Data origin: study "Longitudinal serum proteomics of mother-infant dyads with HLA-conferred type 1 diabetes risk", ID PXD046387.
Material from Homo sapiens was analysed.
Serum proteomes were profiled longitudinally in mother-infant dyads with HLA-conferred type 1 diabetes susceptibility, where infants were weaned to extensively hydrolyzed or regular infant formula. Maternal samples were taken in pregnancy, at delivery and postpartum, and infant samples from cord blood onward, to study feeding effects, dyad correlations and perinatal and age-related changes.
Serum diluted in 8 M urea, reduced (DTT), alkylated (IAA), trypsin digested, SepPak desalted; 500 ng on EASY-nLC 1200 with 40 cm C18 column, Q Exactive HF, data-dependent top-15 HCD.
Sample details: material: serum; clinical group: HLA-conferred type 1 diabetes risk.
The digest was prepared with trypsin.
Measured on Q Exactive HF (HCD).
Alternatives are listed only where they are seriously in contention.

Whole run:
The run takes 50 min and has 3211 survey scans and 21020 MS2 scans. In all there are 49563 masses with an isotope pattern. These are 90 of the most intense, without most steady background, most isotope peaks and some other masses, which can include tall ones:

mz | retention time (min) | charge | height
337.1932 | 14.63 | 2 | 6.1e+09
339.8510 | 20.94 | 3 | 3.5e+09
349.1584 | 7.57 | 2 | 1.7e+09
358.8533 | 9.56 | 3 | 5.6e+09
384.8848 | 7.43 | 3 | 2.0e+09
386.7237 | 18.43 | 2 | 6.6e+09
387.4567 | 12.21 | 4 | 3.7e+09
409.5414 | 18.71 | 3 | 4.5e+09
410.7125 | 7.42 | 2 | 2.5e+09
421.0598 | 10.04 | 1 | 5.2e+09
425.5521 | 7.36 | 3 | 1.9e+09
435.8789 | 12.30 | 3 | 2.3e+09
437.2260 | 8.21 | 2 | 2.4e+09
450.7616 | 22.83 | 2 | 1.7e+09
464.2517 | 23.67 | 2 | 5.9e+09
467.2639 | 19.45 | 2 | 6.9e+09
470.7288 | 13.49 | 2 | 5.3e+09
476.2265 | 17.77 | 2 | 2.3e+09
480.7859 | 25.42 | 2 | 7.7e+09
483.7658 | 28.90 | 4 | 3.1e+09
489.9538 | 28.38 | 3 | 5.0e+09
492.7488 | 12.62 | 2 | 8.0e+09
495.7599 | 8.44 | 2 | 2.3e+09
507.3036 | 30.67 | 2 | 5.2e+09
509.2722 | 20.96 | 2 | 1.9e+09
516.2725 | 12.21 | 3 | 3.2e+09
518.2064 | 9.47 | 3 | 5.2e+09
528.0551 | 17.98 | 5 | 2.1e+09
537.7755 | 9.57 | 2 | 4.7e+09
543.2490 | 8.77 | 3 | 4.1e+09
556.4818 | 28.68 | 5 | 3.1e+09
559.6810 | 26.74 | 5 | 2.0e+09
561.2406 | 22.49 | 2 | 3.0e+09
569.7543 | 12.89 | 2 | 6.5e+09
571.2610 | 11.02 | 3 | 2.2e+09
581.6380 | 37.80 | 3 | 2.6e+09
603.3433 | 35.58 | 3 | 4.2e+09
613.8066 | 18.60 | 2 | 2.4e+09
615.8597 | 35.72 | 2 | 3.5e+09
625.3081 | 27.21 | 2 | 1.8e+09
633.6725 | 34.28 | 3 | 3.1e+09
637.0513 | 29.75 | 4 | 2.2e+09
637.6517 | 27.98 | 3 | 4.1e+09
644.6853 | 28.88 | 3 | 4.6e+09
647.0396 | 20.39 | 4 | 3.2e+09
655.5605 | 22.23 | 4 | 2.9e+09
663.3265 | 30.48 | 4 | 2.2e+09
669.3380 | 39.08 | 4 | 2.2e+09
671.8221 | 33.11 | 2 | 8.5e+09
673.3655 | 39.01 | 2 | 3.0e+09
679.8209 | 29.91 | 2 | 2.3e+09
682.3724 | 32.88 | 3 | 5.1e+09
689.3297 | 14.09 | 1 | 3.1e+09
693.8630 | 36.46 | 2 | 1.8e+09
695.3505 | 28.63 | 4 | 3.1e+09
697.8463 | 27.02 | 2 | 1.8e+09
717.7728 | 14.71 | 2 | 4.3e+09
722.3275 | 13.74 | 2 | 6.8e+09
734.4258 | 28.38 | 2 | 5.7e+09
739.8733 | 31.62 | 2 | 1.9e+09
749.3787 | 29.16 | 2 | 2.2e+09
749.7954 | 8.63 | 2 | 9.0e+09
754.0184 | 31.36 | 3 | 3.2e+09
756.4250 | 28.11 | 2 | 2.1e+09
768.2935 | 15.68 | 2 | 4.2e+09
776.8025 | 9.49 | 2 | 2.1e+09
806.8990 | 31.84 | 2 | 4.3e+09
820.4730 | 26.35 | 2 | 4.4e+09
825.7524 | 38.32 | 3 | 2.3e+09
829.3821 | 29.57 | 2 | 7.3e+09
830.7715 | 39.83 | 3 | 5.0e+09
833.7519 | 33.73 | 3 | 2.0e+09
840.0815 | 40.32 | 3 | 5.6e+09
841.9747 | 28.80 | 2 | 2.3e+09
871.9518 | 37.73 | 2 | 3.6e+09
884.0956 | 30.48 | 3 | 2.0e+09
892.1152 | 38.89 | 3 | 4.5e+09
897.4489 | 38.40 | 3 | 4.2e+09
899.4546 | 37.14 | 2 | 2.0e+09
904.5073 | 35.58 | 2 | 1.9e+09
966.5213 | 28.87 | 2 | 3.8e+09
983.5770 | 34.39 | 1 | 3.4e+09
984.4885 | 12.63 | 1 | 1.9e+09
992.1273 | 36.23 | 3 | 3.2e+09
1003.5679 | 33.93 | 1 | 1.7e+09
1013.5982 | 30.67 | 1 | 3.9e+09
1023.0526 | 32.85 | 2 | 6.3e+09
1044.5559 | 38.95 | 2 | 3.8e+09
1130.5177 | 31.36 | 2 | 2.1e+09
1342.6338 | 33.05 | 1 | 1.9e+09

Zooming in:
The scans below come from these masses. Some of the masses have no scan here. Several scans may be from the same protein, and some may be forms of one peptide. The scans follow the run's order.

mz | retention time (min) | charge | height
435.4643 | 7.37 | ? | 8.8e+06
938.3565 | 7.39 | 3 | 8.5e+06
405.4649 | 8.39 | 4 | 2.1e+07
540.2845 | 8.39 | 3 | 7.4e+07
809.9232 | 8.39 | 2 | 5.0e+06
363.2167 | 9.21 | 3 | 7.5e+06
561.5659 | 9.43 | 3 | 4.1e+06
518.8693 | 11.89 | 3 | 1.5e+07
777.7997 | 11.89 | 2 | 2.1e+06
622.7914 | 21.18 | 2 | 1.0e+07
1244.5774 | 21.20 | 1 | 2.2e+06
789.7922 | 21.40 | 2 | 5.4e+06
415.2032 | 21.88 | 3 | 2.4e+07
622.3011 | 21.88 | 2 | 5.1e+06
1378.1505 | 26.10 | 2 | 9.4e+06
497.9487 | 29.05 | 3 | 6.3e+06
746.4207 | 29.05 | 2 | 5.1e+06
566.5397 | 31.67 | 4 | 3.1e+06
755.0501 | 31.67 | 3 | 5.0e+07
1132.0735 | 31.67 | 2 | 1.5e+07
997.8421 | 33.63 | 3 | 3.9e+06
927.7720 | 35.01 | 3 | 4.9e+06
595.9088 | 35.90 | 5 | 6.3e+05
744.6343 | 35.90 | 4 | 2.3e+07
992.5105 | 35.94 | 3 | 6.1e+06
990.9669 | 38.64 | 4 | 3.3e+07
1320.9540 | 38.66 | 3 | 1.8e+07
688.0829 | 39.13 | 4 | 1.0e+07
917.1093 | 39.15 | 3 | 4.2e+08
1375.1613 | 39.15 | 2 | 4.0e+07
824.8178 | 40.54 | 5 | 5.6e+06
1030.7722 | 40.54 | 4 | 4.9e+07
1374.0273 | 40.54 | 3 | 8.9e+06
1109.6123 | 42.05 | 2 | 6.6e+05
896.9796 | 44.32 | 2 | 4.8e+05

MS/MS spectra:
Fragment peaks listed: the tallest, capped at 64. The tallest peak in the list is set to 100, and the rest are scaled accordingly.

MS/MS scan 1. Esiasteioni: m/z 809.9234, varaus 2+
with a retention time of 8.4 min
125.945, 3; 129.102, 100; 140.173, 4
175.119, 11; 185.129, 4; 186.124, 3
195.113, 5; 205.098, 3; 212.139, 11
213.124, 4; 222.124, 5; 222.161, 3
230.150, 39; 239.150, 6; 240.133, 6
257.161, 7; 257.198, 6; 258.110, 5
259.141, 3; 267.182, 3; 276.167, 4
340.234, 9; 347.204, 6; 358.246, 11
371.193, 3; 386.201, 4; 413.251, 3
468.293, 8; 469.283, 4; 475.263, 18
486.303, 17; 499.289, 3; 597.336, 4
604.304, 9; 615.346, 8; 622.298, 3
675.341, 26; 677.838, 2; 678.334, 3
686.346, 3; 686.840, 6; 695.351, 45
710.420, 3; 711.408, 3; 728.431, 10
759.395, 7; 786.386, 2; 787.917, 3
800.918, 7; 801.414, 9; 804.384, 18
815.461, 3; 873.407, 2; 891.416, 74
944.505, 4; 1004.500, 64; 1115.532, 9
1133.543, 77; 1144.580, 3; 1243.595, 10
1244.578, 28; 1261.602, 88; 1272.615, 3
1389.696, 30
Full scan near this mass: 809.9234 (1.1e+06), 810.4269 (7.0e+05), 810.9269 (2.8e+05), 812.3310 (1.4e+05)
Possible sequences:
* TKKQELSEAEQATR | near certain
Source protein: Complement C3 (C3, P01024)
Labelled peaks: 1261.602 -> y11 | 1133.543 -> y10 | 891.416 -> y8 | 1004.500 -> y9 | 695.351 -> y12(2+) | 230.150 -> b2 | 1389.696 -> y12 | 1244.578 -> y11-17 | 675.341 -> y6 | 804.384 -> y7 | 475.263 -> y4 | 486.303 -> b4 | 212.139 -> b2-18 | 175.119 -> y1 | 358.246 -> b3 | 1243.595 -> y11-18 | 728.431 -> b6 | 604.304 -> y5 | 1115.532 -> y10-18 | 340.234 -> b3-18 | 801.414 -> precursor-17(2+) | 468.293 -> b4-18 | 615.346 -> b5 | 759.395 -> y13(2+) | 800.918 -> precursor-18(2+) | 257.161 -> internal-KQ | 686.840 -> y12-17(2+) | 257.198 -> internal-KK | 347.204 -> y3 | 258.110 -> internal-QE | 276.167 -> y2 | 386.201 -> internal-KQE | 944.505 -> b8 | 597.336 -> b5-18 | 213.124 -> b2-17 | 710.420 -> b6-18 | 371.193 -> internal-QEL | 1144.580 -> b10 | 499.289 -> internal-KQEL | 686.346 -> y12-18(2+) | 815.461 -> b7 | 259.141 -> y2-17 | 622.298 -> y11-18(2+) | 711.408 -> b6-17 | 873.407 -> y8-18

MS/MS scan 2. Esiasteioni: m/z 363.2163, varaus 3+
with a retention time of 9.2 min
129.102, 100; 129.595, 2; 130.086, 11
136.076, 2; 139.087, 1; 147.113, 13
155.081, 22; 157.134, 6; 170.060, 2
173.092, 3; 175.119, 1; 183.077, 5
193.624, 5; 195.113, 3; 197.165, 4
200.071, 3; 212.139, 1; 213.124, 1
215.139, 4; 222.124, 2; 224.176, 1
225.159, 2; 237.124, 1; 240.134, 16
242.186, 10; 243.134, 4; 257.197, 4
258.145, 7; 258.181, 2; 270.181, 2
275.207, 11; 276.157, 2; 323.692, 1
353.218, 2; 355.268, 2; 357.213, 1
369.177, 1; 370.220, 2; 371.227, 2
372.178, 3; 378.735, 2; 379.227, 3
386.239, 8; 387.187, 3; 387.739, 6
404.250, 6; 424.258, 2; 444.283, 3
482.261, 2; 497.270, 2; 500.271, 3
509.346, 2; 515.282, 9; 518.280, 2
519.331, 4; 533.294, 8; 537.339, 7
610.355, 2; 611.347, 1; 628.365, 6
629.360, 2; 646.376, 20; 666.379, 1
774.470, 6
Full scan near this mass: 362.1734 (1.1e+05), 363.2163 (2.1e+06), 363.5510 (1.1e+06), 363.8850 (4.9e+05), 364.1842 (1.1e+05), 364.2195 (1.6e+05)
Possible sequences:
* EALKLEEKK | near certain
Source protein: Complement C3 (C3, P01024)
Labelled peaks: 129.102 -> y1-18 | 646.376 -> y5 | 147.113 -> y1 | 275.207 -> y2 | 130.086 -> y1-17 | 242.186 -> internal-LK | 515.282 -> y4-18 | 533.294 -> y4 | 386.239 -> y3-18 | 258.145 -> y4-18(2+) | 537.339 -> b5-18 | 628.365 -> y5-18 | 387.739 -> y6(2+) | 774.470 -> y6 | 404.250 -> y3 | 193.624 -> y3-18(2+) | 183.077 -> b2-18 | 243.134 -> internal-LE | 257.197 -> y2-18 | 215.139 -> internal-LE-28 | 173.092 -> a2 | 372.178 -> internal-LEE | 500.271 -> internal-KLEE | 387.187 -> internal-EEK | 379.227 -> y6-17(2+) | 444.283 -> y7(2+) | 371.227 -> internal-KLE | 258.181 -> y2-17 | 129.595 -> y2-17(2+) | 424.258 -> b4-18 | 353.218 -> internal-KLE-18 | 378.735 -> y6-18(2+) | 355.268 -> internal-LKL | 323.692 -> y5(2+) | 213.124 -> b4-17(2+) | 666.379 -> b6-18 | 369.177 -> internal-EEK-18 | 357.213 -> precursor-18(3+)

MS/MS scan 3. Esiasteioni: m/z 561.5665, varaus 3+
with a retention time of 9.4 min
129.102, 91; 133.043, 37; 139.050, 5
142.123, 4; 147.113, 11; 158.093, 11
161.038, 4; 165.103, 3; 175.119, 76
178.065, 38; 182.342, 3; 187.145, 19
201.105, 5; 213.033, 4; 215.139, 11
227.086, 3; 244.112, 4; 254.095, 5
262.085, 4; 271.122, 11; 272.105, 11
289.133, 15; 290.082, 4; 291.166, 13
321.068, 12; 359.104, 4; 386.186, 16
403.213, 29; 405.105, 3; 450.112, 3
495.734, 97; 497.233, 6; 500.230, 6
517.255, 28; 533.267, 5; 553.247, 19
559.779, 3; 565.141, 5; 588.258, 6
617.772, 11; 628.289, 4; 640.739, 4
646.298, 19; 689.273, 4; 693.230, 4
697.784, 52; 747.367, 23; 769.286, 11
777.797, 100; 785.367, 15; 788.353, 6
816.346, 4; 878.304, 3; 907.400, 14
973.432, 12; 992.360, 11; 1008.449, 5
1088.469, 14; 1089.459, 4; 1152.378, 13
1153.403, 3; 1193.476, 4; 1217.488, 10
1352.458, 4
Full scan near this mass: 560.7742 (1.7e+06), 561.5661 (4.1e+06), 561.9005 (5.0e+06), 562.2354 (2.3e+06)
Possible sequences:
* KC[+57.0215]C[+57.0215]EDGMRENPMR | near certain
Source protein: Complement C3 (C3, P01024)
Labelled peaks: 777.797 -> y12(2+) | 495.734 -> y8(2+) | 175.119 -> y1 | 697.784 -> y11(2+) | 133.043 -> imm C(cam) | 403.213 -> y3 | 517.255 -> y4 | 553.247 -> y9(2+) | 646.298 -> y5 | 386.186 -> y3-17 | 289.133 -> b2 | 785.367 -> y6-17 | 1088.469 -> y9-17 | 321.068 -> internal-C[+57.0215]C[+57.0215] | 973.432 -> y8-17 | 272.105 -> b2-17 | 769.286 -> y12-17(2+) | 617.772 -> y10(2+) | 158.093 -> y1-17 | 271.122 -> b2-18 | 500.230 -> y4-17 | 565.141 -> internal-C[+57.0215]C[+57.0215]ED | 262.085 -> internal-C[+57.0215]E-28 | 628.289 -> y5-18 | 689.273 -> b11(2+) | 693.230 -> b5 | 290.082 -> internal-C[+57.0215]E | 640.739 -> b10(2+) | 405.105 -> internal-C[+57.0215]ED | 450.112 -> internal-C[+57.0215]C[+57.0215]E

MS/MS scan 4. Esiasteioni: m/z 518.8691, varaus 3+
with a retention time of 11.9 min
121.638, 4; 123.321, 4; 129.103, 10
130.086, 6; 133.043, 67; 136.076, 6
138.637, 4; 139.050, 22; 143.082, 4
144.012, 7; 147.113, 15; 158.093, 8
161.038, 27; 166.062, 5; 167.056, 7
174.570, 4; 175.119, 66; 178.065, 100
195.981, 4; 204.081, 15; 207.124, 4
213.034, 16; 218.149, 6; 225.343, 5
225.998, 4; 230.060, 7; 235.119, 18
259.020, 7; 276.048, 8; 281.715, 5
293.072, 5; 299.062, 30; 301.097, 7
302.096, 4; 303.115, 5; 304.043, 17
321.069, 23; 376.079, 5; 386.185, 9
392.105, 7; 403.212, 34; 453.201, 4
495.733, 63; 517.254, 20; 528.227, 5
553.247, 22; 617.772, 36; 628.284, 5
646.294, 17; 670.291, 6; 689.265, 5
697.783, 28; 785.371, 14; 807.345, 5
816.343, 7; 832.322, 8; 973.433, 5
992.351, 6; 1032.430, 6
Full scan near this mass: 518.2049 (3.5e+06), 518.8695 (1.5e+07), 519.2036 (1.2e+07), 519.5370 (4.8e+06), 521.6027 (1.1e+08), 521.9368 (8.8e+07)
Compared with scan 3, the neutral mass is about 128.09 Da lighter. The peaks in common include scan 3's y1, y3, y4, y5, y8(2+), y9(2+), y10(2+) and y11(2+).
Possible sequences:
* C[+57.0215]C[+57.0215]EDGMRENPMR | near certain
Source protein: Complement C3 (C3, P01024)
Labelled peaks: 133.043 -> a1 | 175.119 -> y1 | 495.733 -> y8(2+) | 617.772 -> y10(2+) | 403.212 -> y3 | 697.783 -> y11(2+) | 321.069 -> b2 | 553.247 -> y9(2+) | 517.254 -> y4 | 646.294 -> y5 | 785.371 -> y6-17 | 386.185 -> y3-17 | 158.093 -> y1-17 | 973.433 -> y8-17 | 293.072 -> a2 | 628.284 -> y5-18 | 689.265 -> y11-17(2+) | 302.096 -> internal-EDG

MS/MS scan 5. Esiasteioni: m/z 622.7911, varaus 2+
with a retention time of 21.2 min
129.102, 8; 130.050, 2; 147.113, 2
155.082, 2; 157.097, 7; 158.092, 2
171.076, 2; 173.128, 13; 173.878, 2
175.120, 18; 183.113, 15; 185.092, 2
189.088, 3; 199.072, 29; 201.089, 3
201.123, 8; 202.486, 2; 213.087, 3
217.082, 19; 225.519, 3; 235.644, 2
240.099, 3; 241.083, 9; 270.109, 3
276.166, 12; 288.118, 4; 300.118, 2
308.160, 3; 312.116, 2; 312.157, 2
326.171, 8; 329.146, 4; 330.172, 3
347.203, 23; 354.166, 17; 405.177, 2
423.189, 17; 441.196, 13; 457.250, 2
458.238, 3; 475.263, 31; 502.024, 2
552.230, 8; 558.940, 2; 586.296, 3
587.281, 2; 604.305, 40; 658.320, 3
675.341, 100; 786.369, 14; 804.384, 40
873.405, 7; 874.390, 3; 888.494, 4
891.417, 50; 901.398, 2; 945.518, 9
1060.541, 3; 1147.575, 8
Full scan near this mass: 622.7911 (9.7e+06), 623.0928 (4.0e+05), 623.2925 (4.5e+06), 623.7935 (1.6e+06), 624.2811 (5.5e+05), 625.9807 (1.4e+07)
Against scan 1, the neutral mass is about 374.26 Da lighter. Shared peaks include scan 1's y1, y2, y3, y4, y5, y6, y7 and y8. Moved by the same mass: that scan's b5 to 241.083 (b2 here), b6 to 354.166 (b3 here), b7 to 441.196 (b4 here).
Possible sequences:
* [-17.0265]-QELSEAEQATR | near certain
Source protein: Complement C3 (C3, P01024)
Labelled peaks: 675.341 -> y6 | 891.417 -> y8 | 604.305 -> y5 | 804.384 -> y7 | 475.263 -> y4 | 199.072 -> internal-SE-18 | 347.203 -> y3 | 217.082 -> internal-SE | 175.120 -> y1 | 354.166 -> b3 | 423.189 -> b4-18 | 183.113 -> internal-LS-18 | 786.369 -> y7-18 | 173.128 -> internal-LS-28 | 441.196 -> b4 | 276.166 -> y2 | 241.083 -> b2 | 326.171 -> a3 | 201.123 -> internal-LS | 552.230 -> b5-18 | 873.405 -> y8-18 | 288.118 -> internal-SEA | 329.146 -> internal-AEQ | 189.088 -> internal-SE-28 | 201.089 -> internal-EA | 874.390 -> y8-17 | 658.320 -> y6-17 | 586.296 -> y5-18 | 458.238 -> y4-17 | 213.087 -> a2 | 270.109 -> internal-SEA-18 | 457.250 -> y4-18 | 158.092 -> y1-17 | 587.281 -> y5-17

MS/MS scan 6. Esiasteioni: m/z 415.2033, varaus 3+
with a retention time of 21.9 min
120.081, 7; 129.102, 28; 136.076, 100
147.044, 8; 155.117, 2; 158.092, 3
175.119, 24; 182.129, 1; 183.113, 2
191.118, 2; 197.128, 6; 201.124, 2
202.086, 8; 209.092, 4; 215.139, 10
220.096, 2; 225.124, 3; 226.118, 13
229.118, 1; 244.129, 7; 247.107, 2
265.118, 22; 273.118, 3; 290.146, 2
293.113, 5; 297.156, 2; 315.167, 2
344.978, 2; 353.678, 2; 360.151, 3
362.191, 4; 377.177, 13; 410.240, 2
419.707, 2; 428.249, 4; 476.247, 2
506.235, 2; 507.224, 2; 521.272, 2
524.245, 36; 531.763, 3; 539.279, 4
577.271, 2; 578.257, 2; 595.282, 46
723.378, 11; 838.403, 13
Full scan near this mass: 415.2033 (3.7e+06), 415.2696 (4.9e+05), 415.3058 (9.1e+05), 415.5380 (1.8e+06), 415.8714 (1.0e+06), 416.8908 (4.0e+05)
Possible sequences:
* YELDKAFSDR | near certain
Source protein: Complement C3 (C3, P01024)
Labelled peaks: 136.076 -> imm Y | 595.282 -> y5 | 524.245 -> y4 | 175.119 -> y1 | 265.118 -> a2 | 838.403 -> y7 | 377.177 -> y3 | 723.378 -> y6 | 120.081 -> imm F | 244.129 -> internal-DK | 293.113 -> b2 | 362.191 -> y6(2+) | 428.249 -> internal-LDKA | 360.151 -> y3-17 | 531.763 -> y9-18(2+) | 273.118 -> y2-17 | 158.092 -> y1-17 | 507.224 -> y4-17 | 290.146 -> y2 | 419.707 -> y7(2+) | 476.247 -> y8(2+) | 578.257 -> y5-17 | 577.271 -> y5-18 | 315.167 -> internal-DKA | 353.678 -> y6-17(2+) | 201.124 -> internal-LD-28 | 506.235 -> y4-18 | 229.118 -> internal-LD

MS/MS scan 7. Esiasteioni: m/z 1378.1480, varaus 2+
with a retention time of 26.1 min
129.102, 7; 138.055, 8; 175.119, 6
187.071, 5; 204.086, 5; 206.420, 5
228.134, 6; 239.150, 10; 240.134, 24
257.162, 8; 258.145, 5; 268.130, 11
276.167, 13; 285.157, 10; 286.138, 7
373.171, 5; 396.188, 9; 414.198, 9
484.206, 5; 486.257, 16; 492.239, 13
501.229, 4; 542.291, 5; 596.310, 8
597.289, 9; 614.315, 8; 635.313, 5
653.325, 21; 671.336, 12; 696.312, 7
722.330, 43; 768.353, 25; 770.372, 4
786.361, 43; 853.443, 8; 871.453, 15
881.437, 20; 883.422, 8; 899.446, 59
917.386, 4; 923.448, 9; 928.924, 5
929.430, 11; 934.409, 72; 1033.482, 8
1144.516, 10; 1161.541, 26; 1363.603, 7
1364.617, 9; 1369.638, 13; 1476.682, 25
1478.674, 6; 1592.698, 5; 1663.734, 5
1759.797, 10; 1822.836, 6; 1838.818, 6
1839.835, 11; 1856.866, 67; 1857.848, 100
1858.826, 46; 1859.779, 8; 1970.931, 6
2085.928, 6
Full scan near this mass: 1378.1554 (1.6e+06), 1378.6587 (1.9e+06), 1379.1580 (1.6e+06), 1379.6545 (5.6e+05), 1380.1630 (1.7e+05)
Possible sequences:
* EGVQKEDIPPADLSDQVPDTESETR | near certain
Source protein: Complement C3 (C3, P01024)
Labelled peaks: 934.409 -> y8 | 1856.866 -> y17 | 899.446 -> b8 | 786.361 -> b7 | 722.330 -> y6 | 1161.541 -> y10 | 1476.682 -> y13 | 768.353 -> b7-18 | 653.325 -> b6-18 | 881.437 -> b8-18 | 486.257 -> internal-KEDI | 871.453 -> a8 | 276.167 -> y2 | 492.239 -> y4 | 1369.638 -> precursor-17(2+) | 671.336 -> b6 | 1839.835 -> y17-17 | 268.130 -> b3-18 | 1759.797 -> y16 | 285.157 -> internal-GVQ | 1144.516 -> y10-17 | 396.188 -> b4-18 | 414.198 -> b4 | 1364.617 -> y12+i | 257.162 -> internal-QK | 1033.482 -> y9 | 1363.603 -> y12 | 286.138 -> b3 | 1838.818 -> y17-18 | 175.119 -> y1 | 228.134 -> internal-VQ | 542.291 -> b5 | 258.145 -> a3 | 187.071 -> b2 | 373.171 -> internal-KED | 928.924 -> y17(2+) | 501.229 -> internal-QKED | 917.386 -> y8-17

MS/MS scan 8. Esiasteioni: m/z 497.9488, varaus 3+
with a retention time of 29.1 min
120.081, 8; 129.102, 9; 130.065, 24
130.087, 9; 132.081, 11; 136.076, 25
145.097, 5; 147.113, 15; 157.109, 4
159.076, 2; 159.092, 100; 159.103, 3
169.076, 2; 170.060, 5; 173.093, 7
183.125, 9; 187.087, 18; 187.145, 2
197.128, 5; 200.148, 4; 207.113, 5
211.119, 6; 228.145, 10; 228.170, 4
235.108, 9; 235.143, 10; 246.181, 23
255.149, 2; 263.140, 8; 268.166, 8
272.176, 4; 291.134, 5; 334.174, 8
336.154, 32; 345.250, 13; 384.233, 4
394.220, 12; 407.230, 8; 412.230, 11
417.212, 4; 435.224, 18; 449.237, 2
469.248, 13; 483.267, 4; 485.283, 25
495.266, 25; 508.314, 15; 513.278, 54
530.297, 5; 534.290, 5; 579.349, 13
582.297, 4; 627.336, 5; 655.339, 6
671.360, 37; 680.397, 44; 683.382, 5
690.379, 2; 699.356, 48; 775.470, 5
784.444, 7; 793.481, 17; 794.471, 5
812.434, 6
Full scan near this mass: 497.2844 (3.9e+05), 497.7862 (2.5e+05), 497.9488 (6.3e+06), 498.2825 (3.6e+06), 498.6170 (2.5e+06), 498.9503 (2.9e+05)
Possible sequences:
* RAPSTWLTAYVVK | near certain
Source protein: Complement C3 (C3, P01024)
Labelled peaks: 159.092 -> imm W | 513.278 -> b5 | 699.356 -> b6 | 680.397 -> y6 | 671.360 -> a6 | 336.154 -> internal-TAY | 136.076 -> imm Y | 495.266 -> b5-18 | 485.283 -> a5 | 246.181 -> y2 | 435.224 -> internal-TAYV | 793.481 -> y7 | 147.113 -> y1 | 508.314 -> y4 | 345.250 -> y3 | 579.349 -> y5 | 394.220 -> b4-18 | 412.230 -> b4 | 228.145 -> b2 | 235.143 -> internal-YV-28 | 129.102 -> y1-18 | 235.108 -> internal-AY | 130.087 -> y1-17 | 334.174 -> internal-AYV | 263.140 -> internal-YV | 173.093 -> internal-TA | 784.444 -> a7 | 812.434 -> b7 | 211.119 -> b2-17 | 145.097 -> internal-TA-28 | 207.113 -> internal-AY-28 | 775.470 -> y7-18 | 384.233 -> a4 | 200.148 -> a2 | 228.170 -> y2-18 | 449.237 -> internal-LTAY

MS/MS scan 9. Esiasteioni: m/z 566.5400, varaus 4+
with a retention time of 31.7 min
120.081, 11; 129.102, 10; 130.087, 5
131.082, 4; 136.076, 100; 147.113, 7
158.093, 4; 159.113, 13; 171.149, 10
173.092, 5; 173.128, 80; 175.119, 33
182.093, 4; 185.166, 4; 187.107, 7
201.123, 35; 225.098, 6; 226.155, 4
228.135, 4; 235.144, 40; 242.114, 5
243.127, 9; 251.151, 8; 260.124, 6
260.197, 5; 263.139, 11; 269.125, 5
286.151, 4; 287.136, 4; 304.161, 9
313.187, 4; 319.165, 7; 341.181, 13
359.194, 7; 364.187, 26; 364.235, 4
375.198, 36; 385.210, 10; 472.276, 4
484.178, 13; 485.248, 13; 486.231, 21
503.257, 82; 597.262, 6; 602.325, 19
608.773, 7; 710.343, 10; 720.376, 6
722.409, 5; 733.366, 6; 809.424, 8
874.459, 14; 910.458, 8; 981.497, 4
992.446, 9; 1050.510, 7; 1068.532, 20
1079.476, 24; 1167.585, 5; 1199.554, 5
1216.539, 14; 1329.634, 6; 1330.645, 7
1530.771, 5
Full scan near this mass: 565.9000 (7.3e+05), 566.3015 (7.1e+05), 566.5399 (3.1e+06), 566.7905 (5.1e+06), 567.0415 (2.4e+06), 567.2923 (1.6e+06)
Possible sequences:
* SLYVSATVILHSGSDMVQAER | near certain
Source protein: Complement C3 (C3, P01024)
Labelled peaks: 136.076 -> imm Y | 503.257 -> y4 | 173.128 -> a2 | 235.144 -> internal-YV-28 | 375.198 -> y3 | 201.123 -> b2 | 175.119 -> y1 | 364.187 -> b3 | 1079.476 -> y10 | 486.231 -> y4-17 | 602.325 -> y5 | 1216.539 -> y11 | 485.248 -> y4-18 | 159.113 -> internal-VS-28 | 263.139 -> internal-YV | 992.446 -> y9 | 304.161 -> y2 | 243.127 -> y4-18(2+) | 251.151 -> internal-LH | 359.194 -> internal-VSAT | 187.107 -> internal-VS | 608.773 -> y11(2+) | 225.098 -> internal-HS | 733.366 -> y6 | 260.124 -> internal-SAT | 242.114 -> internal-SAT-18 | 1530.771 -> b15 | 173.092 -> internal-AT | 364.235 -> internal-ILH | 158.093 -> y1-17 | 287.136 -> y2-17 | 286.151 -> y2-18 | 228.135 -> internal-VQ

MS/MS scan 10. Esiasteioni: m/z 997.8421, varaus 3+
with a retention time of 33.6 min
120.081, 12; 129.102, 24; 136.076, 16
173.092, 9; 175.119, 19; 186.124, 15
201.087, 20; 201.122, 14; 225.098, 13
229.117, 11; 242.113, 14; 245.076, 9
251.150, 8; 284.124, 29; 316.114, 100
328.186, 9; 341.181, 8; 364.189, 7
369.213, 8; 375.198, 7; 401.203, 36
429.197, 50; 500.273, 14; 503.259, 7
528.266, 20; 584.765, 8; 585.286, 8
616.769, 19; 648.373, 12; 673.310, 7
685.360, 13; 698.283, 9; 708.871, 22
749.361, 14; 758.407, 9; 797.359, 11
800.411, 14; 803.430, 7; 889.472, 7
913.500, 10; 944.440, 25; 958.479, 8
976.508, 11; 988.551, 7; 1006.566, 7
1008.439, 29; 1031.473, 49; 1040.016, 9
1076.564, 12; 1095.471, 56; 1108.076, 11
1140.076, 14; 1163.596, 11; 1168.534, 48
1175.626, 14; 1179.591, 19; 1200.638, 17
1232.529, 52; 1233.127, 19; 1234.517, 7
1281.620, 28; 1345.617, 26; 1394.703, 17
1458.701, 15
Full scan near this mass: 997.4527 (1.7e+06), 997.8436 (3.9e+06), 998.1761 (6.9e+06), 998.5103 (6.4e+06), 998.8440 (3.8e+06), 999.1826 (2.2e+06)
Relative to scan 9, the neutral mass is about 728.37 Da heavier. Shared peaks include that scan's y1, y3 and y4.
Possible sequences:
* AEDLVGKSLYVSATVILHSGSDM[+15.9949]VQAER | near certain
Source protein: Complement C3 (C3, P01024)
Labelled peaks: 316.114 -> b3 | 1095.471 -> y10 | 1232.529 -> y11 | 429.197 -> b4 | 1031.473 -> y10-64 | 1168.534 -> y11-64 | 401.203 -> a4 | 1008.439 -> y9 | 1281.620 -> y12-64 | 1345.617 -> y12 | 944.440 -> y9-64 | 708.871 -> b14-18(2+) | 201.087 -> b2 | 528.266 -> b5 | 175.119 -> y1 | 616.769 -> y11(2+) | 1394.703 -> y13-64 | 136.076 -> imm Y | 1458.701 -> y13 | 186.124 -> internal-GK | 800.411 -> b8 | 749.361 -> y6 | 500.273 -> a5 | 1175.626 -> b11 | 201.122 -> internal-SL | 1140.076 -> y21(2+) | 685.360 -> y6-64 | 225.098 -> internal-HS | 1076.564 -> b10 | 229.117 -> internal-DL | 1108.076 -> y21-64(2+) | 976.508 -> precursor-64(3+) | 913.500 -> b9 | 173.092 -> a2 | 328.186 -> internal-DLV | 1040.016 -> y19(2+) | 245.076 -> internal-ED | 758.407 -> b15-18(2+) | 585.286 -> b6 | 251.150 -> internal-LH | 958.479 -> y18(2+) | 375.198 -> y3 | 673.310 -> y12(2+) | 364.189 -> internal-SLY | 503.259 -> y4

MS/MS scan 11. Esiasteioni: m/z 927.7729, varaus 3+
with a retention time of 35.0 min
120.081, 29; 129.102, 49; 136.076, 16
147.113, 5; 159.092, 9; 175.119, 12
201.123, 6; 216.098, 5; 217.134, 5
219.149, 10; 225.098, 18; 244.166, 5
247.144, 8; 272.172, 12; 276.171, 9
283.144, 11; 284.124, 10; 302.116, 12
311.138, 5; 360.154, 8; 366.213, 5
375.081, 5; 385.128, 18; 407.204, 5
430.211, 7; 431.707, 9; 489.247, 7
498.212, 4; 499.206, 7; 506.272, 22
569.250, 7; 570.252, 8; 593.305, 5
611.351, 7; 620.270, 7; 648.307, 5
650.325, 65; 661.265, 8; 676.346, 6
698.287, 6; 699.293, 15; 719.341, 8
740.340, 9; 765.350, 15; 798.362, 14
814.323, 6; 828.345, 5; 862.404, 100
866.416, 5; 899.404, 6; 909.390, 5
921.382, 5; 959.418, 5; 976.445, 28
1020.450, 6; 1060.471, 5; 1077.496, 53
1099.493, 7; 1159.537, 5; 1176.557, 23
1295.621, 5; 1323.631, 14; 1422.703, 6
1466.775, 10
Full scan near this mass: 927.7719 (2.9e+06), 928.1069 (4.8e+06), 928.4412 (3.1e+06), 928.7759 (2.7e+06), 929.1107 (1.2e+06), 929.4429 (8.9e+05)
Possible sequences:
* YFKPGM[+15.9949]PFDLM[+15.9949]VFVTNPDGSPAYR | near certain
Source protein: Complement C3 (C3, P01024)
Labelled peaks: 862.404 -> y8 | 650.325 -> y6 | 1077.496 -> y10 | 120.081 -> imm F | 976.445 -> y9 | 1176.557 -> y11 | 506.272 -> y4 | 136.076 -> imm Y | 765.350 -> y7 | 1323.631 -> y12 | 175.119 -> y1 | 302.116 -> internal-PGM[+15.9949] | 283.144 -> a2 | 219.149 -> internal-VF-28 | 276.171 -> internal-FK | 431.707 -> y8(2+) | 740.340 -> b6 | 719.341 -> internal-PFDLM[+15.9949]V | 247.144 -> internal-VF | 360.154 -> internal-PFD | 661.265 -> internal-PGM[+15.9949]PFD | 430.211 -> internal-KPGM[+15.9949] | 620.270 -> internal-PFDLM[+15.9949] | 489.247 -> y4-17 | 1099.493 -> b9 | 201.123 -> internal-VT | 1422.703 -> y13 | 676.346 -> b6-64 | 1159.537 -> y11-17 | 959.418 -> y9-17 | 1060.471 -> y10-17 | 216.098 -> internal-TN | 593.305 -> b5 | 311.138 -> b2

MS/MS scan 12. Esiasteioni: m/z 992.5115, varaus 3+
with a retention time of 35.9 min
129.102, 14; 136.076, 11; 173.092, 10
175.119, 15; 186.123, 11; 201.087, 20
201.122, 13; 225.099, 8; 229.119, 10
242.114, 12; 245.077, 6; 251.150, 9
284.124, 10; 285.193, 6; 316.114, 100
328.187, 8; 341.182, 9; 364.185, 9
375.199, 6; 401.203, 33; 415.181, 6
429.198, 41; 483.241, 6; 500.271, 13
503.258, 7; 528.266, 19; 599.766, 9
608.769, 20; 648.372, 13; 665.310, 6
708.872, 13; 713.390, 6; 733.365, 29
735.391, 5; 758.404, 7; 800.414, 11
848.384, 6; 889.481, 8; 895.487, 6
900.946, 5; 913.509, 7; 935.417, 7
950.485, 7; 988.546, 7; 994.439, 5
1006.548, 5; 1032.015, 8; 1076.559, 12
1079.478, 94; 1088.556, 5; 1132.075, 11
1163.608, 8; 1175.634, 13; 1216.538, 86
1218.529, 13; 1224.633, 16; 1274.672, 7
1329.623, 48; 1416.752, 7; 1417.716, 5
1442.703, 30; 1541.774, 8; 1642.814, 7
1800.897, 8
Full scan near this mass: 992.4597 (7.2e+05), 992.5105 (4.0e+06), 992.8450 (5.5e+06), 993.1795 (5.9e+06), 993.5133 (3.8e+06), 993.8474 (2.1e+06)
Compared with scan 10, this peptide measures about 15.99 Da lighter. Shared peaks include scan 10's b4, b5, b8, b10, b11, y1, y3 and y4. Moved by the same mass, divided by the ion's charge: scan 10's y6 to 733.365, y10 to 1079.478, y11 to 1216.538, y11(2+) to 608.769, y12 to 1329.623.
Possible sequences:
* AEDLVGKSLYVSATVILHSGSDMVQAER | near certain
Source protein: Complement C3 (C3, P01024)
Labelled peaks: 316.114 -> b3 | 1079.478 -> y10 | 1216.538 -> y11 | 1329.623 -> y12 | 429.198 -> b4 | 401.203 -> a4 | 1442.703 -> y13 | 733.365 -> y6 | 201.087 -> b2 | 608.769 -> y11(2+) | 528.266 -> b5 | 1224.633 -> y23(2+) | 175.119 -> y1 | 1175.634 -> b11 | 708.872 -> b14-18(2+) | 500.271 -> a5 | 201.122 -> internal-SL | 1076.559 -> b10 | 186.123 -> internal-GK | 1132.075 -> y21(2+) | 136.076 -> imm Y | 800.414 -> b8 | 173.092 -> a2 | 229.119 -> internal-DL | 599.766 -> y11-18(2+) | 364.185 -> internal-SLY | 251.150 -> internal-LH | 1541.774 -> y14 | 225.099 -> internal-HS | 1800.897 -> y17 | 328.187 -> internal-DLV | 1032.015 -> y19(2+) | 758.404 -> b15-18(2+) | 935.417 -> y8 | 1642.814 -> y15 | 503.258 -> y4 | 950.485 -> y18(2+) | 713.390 -> b7 | 285.193 -> internal-VGK | 245.077 -> internal-ED | 848.384 -> y7 | 375.199 -> y3 | 895.487 -> b9-18 | 665.310 -> y12(2+) | 1088.556 -> y20(2+) | 900.946 -> y17(2+) | 1417.716 -> b14-17

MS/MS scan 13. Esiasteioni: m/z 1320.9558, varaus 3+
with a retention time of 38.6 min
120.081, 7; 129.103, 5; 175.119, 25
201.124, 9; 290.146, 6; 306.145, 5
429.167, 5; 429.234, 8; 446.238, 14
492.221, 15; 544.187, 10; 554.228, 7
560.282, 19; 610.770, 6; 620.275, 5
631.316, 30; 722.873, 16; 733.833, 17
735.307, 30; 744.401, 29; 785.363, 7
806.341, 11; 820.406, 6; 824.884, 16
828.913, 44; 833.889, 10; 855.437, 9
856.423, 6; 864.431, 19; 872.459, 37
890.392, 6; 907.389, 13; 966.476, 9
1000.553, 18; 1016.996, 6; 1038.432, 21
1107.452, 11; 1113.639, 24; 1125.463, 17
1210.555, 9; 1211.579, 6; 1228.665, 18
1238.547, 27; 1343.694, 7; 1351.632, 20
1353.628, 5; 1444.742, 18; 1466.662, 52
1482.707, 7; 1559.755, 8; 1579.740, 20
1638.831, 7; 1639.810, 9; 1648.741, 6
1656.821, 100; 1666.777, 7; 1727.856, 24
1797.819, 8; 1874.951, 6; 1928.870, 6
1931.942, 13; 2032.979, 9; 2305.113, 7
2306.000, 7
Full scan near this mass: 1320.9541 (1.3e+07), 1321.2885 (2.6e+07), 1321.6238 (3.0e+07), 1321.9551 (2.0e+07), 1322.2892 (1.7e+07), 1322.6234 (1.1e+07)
Possible sequences:
* YRGDQDATMSILDISMMTGFAPDTDDLKQLANGVDR | near certain
Source protein: Complement C3 (C3, P01024)
Labelled peaks: 1656.821 -> y15 | 1466.662 -> b13 | 828.913 -> y15(2+) | 872.459 -> y8 | 631.316 -> y6 | 735.307 -> b6 | 744.401 -> y7 | 1238.547 -> b11 | 175.119 -> y1 | 1113.639 -> y10 | 1727.856 -> y16 | 1038.432 -> b9 | 1579.740 -> b14 | 1351.632 -> b12 | 560.282 -> y5 | 864.431 -> y16(2+) | 1444.742 -> y13 | 1000.553 -> y9 | 1228.665 -> y11 | 733.833 -> b13(2+) | 1125.463 -> b10 | 824.884 -> b15-18(2+) | 722.873 -> y13(2+) | 492.221 -> b4 | 446.238 -> y4 | 907.389 -> b8 | 1931.942 -> y18 | 1107.452 -> b10-18 | 806.341 -> b7 | 833.889 -> b15(2+) | 544.187 -> internal-PDTDD | 201.124 -> internal-SI | 1210.555 -> a11 | 966.476 -> y18(2+) | 855.437 -> y8-17 | 2032.979 -> y19 | 429.234 -> internal-SILD | 1559.755 -> y14 | 1797.819 -> b16 | 1666.777 -> b15 | 1343.694 -> y12 | 554.228 -> b10-18(2+) | 120.081 -> imm F | 610.770 -> b11-18(2+) | 290.146 -> y2 | 820.406 -> y15-17(2+) | 1016.996 -> y19(2+) | 1928.870 -> b17 | 620.275 -> b5 | 306.145 -> internal-TGF

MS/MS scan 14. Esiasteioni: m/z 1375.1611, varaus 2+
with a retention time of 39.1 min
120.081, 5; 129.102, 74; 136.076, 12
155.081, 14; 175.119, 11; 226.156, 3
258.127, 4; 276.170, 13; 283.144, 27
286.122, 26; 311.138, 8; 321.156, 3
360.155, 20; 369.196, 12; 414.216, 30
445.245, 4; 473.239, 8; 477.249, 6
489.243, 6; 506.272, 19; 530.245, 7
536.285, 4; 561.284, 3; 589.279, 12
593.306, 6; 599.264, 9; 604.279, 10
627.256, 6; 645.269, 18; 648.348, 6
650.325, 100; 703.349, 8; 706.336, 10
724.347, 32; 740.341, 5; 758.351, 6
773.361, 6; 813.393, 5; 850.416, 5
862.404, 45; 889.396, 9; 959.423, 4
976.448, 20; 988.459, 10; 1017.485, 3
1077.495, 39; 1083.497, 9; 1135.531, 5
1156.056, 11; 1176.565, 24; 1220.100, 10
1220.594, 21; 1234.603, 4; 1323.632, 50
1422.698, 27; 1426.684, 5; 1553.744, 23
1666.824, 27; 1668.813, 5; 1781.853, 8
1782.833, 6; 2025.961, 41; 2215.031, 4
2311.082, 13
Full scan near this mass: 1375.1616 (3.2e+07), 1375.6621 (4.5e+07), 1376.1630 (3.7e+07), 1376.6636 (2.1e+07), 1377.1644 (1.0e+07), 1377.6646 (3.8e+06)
Against scan 11, the neutral mass is about 31.99 Da lighter. Recurring here: that scan's y4, y6, y8, y9, y10, y11, y12 and y13.
Possible sequences:
* YFKPGMPFDLMVFVTNPDGSPAYR | near certain
Source protein: Complement C3 (C3, P01024)
Labelled peaks: 650.325 -> y6 | 1323.632 -> y12 | 862.404 -> y8 | 2025.961 -> y18 | 1077.495 -> y10 | 724.347 -> b6 | 414.216 -> internal-KPGM | 1422.698 -> y13 | 283.144 -> a2 | 1666.824 -> y15 | 286.122 -> internal-PGM | 1176.565 -> y11 | 1553.744 -> y14 | 1220.594 -> y22(2+)+i | 360.155 -> internal-PFD | 976.448 -> y9 | 506.272 -> y4 | 645.269 -> internal-PGMPFD | 155.081 -> internal-PG | 276.170 -> internal-FK | 2311.082 -> y21 | 136.076 -> imm Y | 1156.056 -> y21(2+) | 175.119 -> y1 | 1220.100 -> y22(2+) | 604.279 -> internal-PFDLM | 706.336 -> b6-18 | 1083.497 -> b9 | 703.349 -> internal-PFDLMV | 473.239 -> internal-PFDL | 1781.853 -> y16 | 311.138 -> b2 | 530.245 -> internal-PGMPF | 489.243 -> y4-17 | 593.306 -> b5 | 477.249 -> internal-MVFV | 1426.684 -> b12 | 120.081 -> imm F | 536.285 -> b4 | 959.423 -> y9-17 | 321.156 -> y2-17 | 226.156 -> internal-KP

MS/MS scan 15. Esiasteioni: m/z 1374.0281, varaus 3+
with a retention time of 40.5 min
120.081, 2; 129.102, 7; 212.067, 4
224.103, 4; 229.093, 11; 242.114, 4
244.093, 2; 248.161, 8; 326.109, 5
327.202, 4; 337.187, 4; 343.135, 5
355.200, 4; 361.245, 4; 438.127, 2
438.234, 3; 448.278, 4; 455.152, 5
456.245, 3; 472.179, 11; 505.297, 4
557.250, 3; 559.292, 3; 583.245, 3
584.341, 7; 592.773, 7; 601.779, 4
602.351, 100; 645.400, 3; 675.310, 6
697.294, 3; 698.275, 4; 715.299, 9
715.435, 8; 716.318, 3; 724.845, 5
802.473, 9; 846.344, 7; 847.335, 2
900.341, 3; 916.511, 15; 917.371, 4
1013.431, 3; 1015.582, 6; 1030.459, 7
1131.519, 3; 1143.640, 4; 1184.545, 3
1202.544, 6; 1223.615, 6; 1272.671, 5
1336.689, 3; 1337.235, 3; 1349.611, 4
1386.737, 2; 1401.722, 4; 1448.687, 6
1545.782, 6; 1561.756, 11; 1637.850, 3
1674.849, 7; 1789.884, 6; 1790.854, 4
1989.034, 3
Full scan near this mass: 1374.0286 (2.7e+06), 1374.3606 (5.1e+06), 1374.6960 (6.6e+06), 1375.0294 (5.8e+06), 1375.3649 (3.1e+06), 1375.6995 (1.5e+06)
Possible sequences:
* NNNEKDMALTAFVLISLQEAKDIC[+57.0215]EEQVNSLPGSITK | near certain
Source protein: Complement C3 (C3, P01024)
Labelled peaks: 602.351 -> y6 | 916.511 -> y9 | 229.093 -> b2 | 1561.756 -> b14 | 472.179 -> b4 | 802.473 -> y8 | 715.299 -> b6 | 715.435 -> y7 | 248.161 -> y2 | 1674.849 -> b15 | 592.773 -> b11-18(2+) | 846.344 -> b7 | 584.341 -> y6-18 | 1030.459 -> b9 | 129.102 -> y1-18 | 1789.884 -> y16 | 1223.615 -> b22(2+) | 1202.544 -> b11 | 1015.582 -> y10 | 675.310 -> b12(2+) | 1545.782 -> y28(2+) | 1448.687 -> b13 | 343.135 -> b3 | 326.109 -> b3-17 | 724.845 -> b13(2+) | 455.152 -> b4-17 | 1272.671 -> y12 | 355.200 -> internal-SLPG | 698.275 -> b6-17 | 1349.611 -> b12 | 1143.640 -> y11 | 917.371 -> b8 | 224.103 -> internal-PGS-18 | 242.114 -> internal-PGS | 505.297 -> y5 | 1401.722 -> y13 | 212.067 -> b2-17 | 601.779 -> b11(2+) | 448.278 -> y4 | 361.245 -> y3 | 583.245 -> b5-17 | 1131.519 -> b10 | 456.245 -> internal-PGSIT | 1336.689 -> y24(2+) | 1184.545 -> b11-18 | 1013.431 -> b9-17 | 697.294 -> b6-18 | 1637.850 -> y30(2+) | 900.341 -> b8-17 | 557.250 -> b10-18(2+) | 244.093 -> internal-NE | 120.081 -> imm F

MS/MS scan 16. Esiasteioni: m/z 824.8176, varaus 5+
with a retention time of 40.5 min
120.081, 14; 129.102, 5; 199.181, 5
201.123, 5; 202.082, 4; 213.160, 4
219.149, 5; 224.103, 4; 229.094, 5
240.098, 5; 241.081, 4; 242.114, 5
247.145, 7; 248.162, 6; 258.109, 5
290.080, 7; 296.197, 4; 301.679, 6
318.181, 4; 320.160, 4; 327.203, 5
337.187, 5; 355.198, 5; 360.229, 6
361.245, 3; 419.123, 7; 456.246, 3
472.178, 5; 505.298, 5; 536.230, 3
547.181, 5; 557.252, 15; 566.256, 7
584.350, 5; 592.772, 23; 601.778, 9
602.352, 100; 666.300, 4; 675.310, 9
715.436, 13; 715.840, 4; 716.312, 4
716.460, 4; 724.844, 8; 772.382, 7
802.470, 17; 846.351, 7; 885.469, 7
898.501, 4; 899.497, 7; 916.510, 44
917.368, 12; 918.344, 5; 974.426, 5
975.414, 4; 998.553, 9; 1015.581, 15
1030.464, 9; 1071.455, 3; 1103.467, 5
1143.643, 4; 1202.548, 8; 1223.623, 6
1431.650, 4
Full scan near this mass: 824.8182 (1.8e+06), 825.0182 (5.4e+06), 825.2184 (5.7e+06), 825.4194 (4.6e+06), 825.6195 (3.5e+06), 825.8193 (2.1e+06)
The same neutral mass as scan 15, at another charge and at about the same time. Recurring here: that scan's y3, y5, y6, y7, y8, y9, y10 and y11.
Possible sequences:
* NNNEKDMALTAFVLISLQEAKDIC[+57.0215]EEQVNSLPGSITK | near certain
Source protein: Complement C3 (C3, P01024)
Labelled peaks: 602.352 -> y6 | 916.510 -> y9 | 592.772 -> b11-18(2+) | 802.470 -> y8 | 557.252 -> b10-18(2+) | 1015.581 -> y10 | 120.081 -> imm F | 715.436 -> y7 | 917.368 -> b8 | 675.310 -> b12(2+) | 998.553 -> y10-17 | 1030.464 -> b9 | 601.778 -> b11(2+) | 1202.548 -> b11 | 724.844 -> b13(2+) | 566.256 -> b10(2+) | 419.123 -> internal-C[+57.0215]EE | 772.382 -> b14-18(2+) | 247.145 -> internal-FV | 290.080 -> internal-C[+57.0215]E | 846.351 -> b7 | 248.162 -> y2 | 1223.623 -> b22(2+) | 360.229 -> internal-FVL | 301.679 -> y6(2+) | 258.109 -> internal-QE | 229.094 -> b2 | 129.102 -> y1-18 | 472.178 -> b4 | 219.149 -> internal-FV-28 | 201.123 -> internal-IS | 242.114 -> internal-PGS | 355.198 -> internal-SLPG | 505.298 -> y5 | 240.098 -> internal-QE-18 | 547.181 -> internal-C[+57.0215]EEQ | 1143.643 -> y11 | 213.160 -> internal-VL | 318.181 -> internal-AFV | 666.300 -> b12-18(2+) | 1431.650 -> b13-17 | 898.501 -> y9-18 | 715.840 -> b13-18(2+) | 320.160 -> internal-TAF | 224.103 -> internal-PGS-18 | 202.082 -> internal-NS | 456.246 -> internal-PGSIT | 361.245 -> y3

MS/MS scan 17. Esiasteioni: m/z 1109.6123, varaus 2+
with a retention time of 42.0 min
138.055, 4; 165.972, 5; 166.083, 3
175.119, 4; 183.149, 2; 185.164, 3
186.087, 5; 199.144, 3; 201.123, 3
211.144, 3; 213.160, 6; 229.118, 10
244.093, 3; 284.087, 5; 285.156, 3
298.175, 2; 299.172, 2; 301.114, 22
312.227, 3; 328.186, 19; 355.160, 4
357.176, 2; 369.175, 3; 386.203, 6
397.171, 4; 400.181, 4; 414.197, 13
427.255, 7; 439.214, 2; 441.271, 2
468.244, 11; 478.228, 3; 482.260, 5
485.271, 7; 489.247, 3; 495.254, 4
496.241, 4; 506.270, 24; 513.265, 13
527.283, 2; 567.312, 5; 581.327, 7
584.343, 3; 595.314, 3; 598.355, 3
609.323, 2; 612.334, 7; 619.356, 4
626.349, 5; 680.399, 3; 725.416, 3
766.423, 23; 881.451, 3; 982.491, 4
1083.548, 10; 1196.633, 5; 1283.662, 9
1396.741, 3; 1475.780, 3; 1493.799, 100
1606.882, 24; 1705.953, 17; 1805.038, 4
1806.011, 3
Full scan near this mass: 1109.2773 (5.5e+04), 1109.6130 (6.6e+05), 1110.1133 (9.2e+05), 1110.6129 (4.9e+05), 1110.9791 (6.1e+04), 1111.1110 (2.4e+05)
Possible sequences:
* GQDLVVLPLSITTDFIPSFR | near certain
Source protein: Complement C3 (C3, P01024)
Labelled peaks: 1493.799 -> y13 | 506.270 -> y4 | 1606.882 -> y14 | 766.423 -> y6 | 301.114 -> b3 | 328.186 -> internal-DLV | 1705.953 -> y15 | 513.265 -> b5 | 414.197 -> b4 | 1083.548 -> y9 | 229.118 -> internal-DL | 1283.662 -> y11 | 612.334 -> b6 | 427.255 -> internal-DLVV | 485.271 -> a5 | 213.160 -> internal-LV | 386.203 -> a4 | 186.087 -> b2 | 284.087 -> b3-17 | 1196.633 -> y10 | 397.171 -> b4-17 | 495.254 -> b5-18 | 175.119 -> y1 | 496.241 -> b5-17 | 982.491 -> y8 | 619.356 -> y5 | 489.247 -> y4-17 | 881.451 -> y7 | 201.123 -> internal-LS | 1396.741 -> y12 | 1475.780 -> y13-18 | 312.227 -> internal-LVV | 584.343 -> a6 | 725.416 -> b7 | 185.164 -> internal-LV-28 | 244.093 -> internal-QD | 595.314 -> b6-17 | 211.144 -> internal-LP | 199.144 -> internal-VV | 183.149 -> internal-LP-28 | 298.175 -> internal-PLS | 357.176 -> internal-QDL

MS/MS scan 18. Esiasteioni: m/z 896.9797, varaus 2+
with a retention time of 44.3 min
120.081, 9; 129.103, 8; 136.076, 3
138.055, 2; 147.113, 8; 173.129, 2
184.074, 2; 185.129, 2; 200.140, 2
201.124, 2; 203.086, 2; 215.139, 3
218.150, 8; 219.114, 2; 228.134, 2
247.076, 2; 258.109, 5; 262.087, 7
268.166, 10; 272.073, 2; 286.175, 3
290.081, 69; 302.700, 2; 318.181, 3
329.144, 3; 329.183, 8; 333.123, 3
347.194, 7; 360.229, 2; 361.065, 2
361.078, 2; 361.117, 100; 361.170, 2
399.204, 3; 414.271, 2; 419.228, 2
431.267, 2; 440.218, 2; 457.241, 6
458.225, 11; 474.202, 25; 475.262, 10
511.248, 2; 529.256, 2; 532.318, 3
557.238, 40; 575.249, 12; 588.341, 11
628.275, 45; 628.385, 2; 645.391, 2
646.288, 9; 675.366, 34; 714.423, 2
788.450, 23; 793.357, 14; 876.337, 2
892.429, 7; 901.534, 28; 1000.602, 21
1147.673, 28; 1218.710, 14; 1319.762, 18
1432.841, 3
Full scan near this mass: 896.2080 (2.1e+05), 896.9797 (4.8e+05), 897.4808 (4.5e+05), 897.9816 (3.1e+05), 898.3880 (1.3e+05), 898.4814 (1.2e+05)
Possible sequences:
* [+43.0058]-DMALTAFVLISLQEAK | very likely
Source protein: Complement C3 (C3, P01024)
Labelled peaks: 361.117 -> b3 | 290.081 -> b2 | 628.275 -> b6-18 | 557.238 -> b5-18 | 675.366 -> y6 | 1147.673 -> y10 | 901.534 -> y8 | 474.202 -> b4 | 788.450 -> y7 | 1000.602 -> y9 | 1319.762 -> y12 | 793.357 -> b7 | 1218.710 -> y11 | 575.249 -> b5 | 588.341 -> y5 | 458.225 -> y4-17 | 268.166 -> internal-ALT-18 | 646.288 -> b6 | 120.081 -> imm F | 147.113 -> y1 | 218.150 -> y2 | 129.103 -> y1-18 | 329.183 -> y3-18 | 347.194 -> y3 | 892.429 -> b8 | 262.087 -> a2 | 457.241 -> y4-18 | 258.109 -> internal-QE | 333.123 -> a3 | 215.139 -> internal-LT | 318.181 -> internal-AFV | 286.175 -> internal-ALT | 329.144 -> internal-QEA | 1432.841 -> y13 | 203.086 -> internal-MA | 272.073 -> b2-18 | 201.124 -> y2-17 | 431.267 -> internal-AFVL | 185.129 -> internal-AL | 360.229 -> internal-FVL | 200.140 -> y2-18 | 419.228 -> internal-TAFV | 219.114 -> internal-AF

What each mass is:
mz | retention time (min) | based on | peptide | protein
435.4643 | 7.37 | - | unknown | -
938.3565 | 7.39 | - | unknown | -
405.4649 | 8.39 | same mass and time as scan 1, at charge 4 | TKKQELSEAEQATR | C3
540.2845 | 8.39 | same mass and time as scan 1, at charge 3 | TKKQELSEAEQATR | C3
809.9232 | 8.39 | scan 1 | TKKQELSEAEQATR | C3
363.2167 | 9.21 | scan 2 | EALKLEEKK | C3
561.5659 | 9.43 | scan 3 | KC[+57.0215]C[+57.0215]EDGMRENPMR | C3
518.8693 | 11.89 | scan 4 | C[+57.0215]C[+57.0215]EDGMRENPMR | C3
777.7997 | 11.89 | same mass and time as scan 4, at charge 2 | C[+57.0215]C[+57.0215]EDGMRENPMR | C3
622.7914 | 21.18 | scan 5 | [-17.0265]-QELSEAEQATR | C3
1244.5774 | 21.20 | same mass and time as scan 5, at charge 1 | [-17.0265]-QELSEAEQATR | C3
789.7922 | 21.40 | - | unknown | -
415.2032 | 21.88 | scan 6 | YELDKAFSDR | C3
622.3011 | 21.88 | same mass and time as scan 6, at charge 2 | YELDKAFSDR | C3
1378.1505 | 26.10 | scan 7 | EGVQKEDIPPADLSDQVPDTESETR | C3
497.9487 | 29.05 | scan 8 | RAPSTWLTAYVVK | C3
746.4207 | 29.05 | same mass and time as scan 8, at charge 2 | RAPSTWLTAYVVK | C3
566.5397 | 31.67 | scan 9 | SLYVSATVILHSGSDMVQAER | C3
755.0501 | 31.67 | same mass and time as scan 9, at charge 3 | SLYVSATVILHSGSDMVQAER | C3
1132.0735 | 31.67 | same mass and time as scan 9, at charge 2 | SLYVSATVILHSGSDMVQAER | C3
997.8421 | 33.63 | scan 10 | AEDLVGKSLYVSATVILHSGSDM[+15.9949]VQAER | C3
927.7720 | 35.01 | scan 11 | YFKPGM[+15.9949]PFDLM[+15.9949]VFVTNPDGSPAYR | C3
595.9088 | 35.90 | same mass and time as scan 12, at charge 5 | AEDLVGKSLYVSATVILHSGSDMVQAER | C3
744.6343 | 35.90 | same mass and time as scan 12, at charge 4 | AEDLVGKSLYVSATVILHSGSDMVQAER | C3
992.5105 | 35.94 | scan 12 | AEDLVGKSLYVSATVILHSGSDMVQAER | C3
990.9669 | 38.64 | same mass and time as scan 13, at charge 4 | YRGDQDATMSILDISMMTGFAPDTDDLKQLANGVDR | C3
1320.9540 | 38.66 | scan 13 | YRGDQDATMSILDISMMTGFAPDTDDLKQLANGVDR | C3
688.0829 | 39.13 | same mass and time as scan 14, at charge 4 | YFKPGMPFDLMVFVTNPDGSPAYR | C3
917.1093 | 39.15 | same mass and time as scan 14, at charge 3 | YFKPGMPFDLMVFVTNPDGSPAYR | C3
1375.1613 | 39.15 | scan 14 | YFKPGMPFDLMVFVTNPDGSPAYR | C3
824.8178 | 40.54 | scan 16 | NNNEKDMALTAFVLISLQEAKDIC[+57.0215]EEQVNSLPGSITK | C3
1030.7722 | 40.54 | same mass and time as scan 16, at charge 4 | NNNEKDMALTAFVLISLQEAKDIC[+57.0215]EEQVNSLPGSITK | C3
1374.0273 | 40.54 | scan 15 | NNNEKDMALTAFVLISLQEAKDIC[+57.0215]EEQVNSLPGSITK | C3
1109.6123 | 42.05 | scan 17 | GQDLVVLPLSITTDFIPSFR | C3
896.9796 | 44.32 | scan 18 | [+43.0058]-DMALTAFVLISLQEAK | C3

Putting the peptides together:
- Scans 1, 2, 3, 4, 5, 6, 7, 8, 9, 10, 11, 12, 13, 14, 15, 16, 17 and 18: 15 peptides of Complement C3 (C3, P01024). These scans cover residues 316-343, 363-386, 426-439, 511-530, 692-704, 955-979, 1072-1084, 1135-1171, 1392-1427, 1432-1441 and 1592-1600 of its 1663 residues.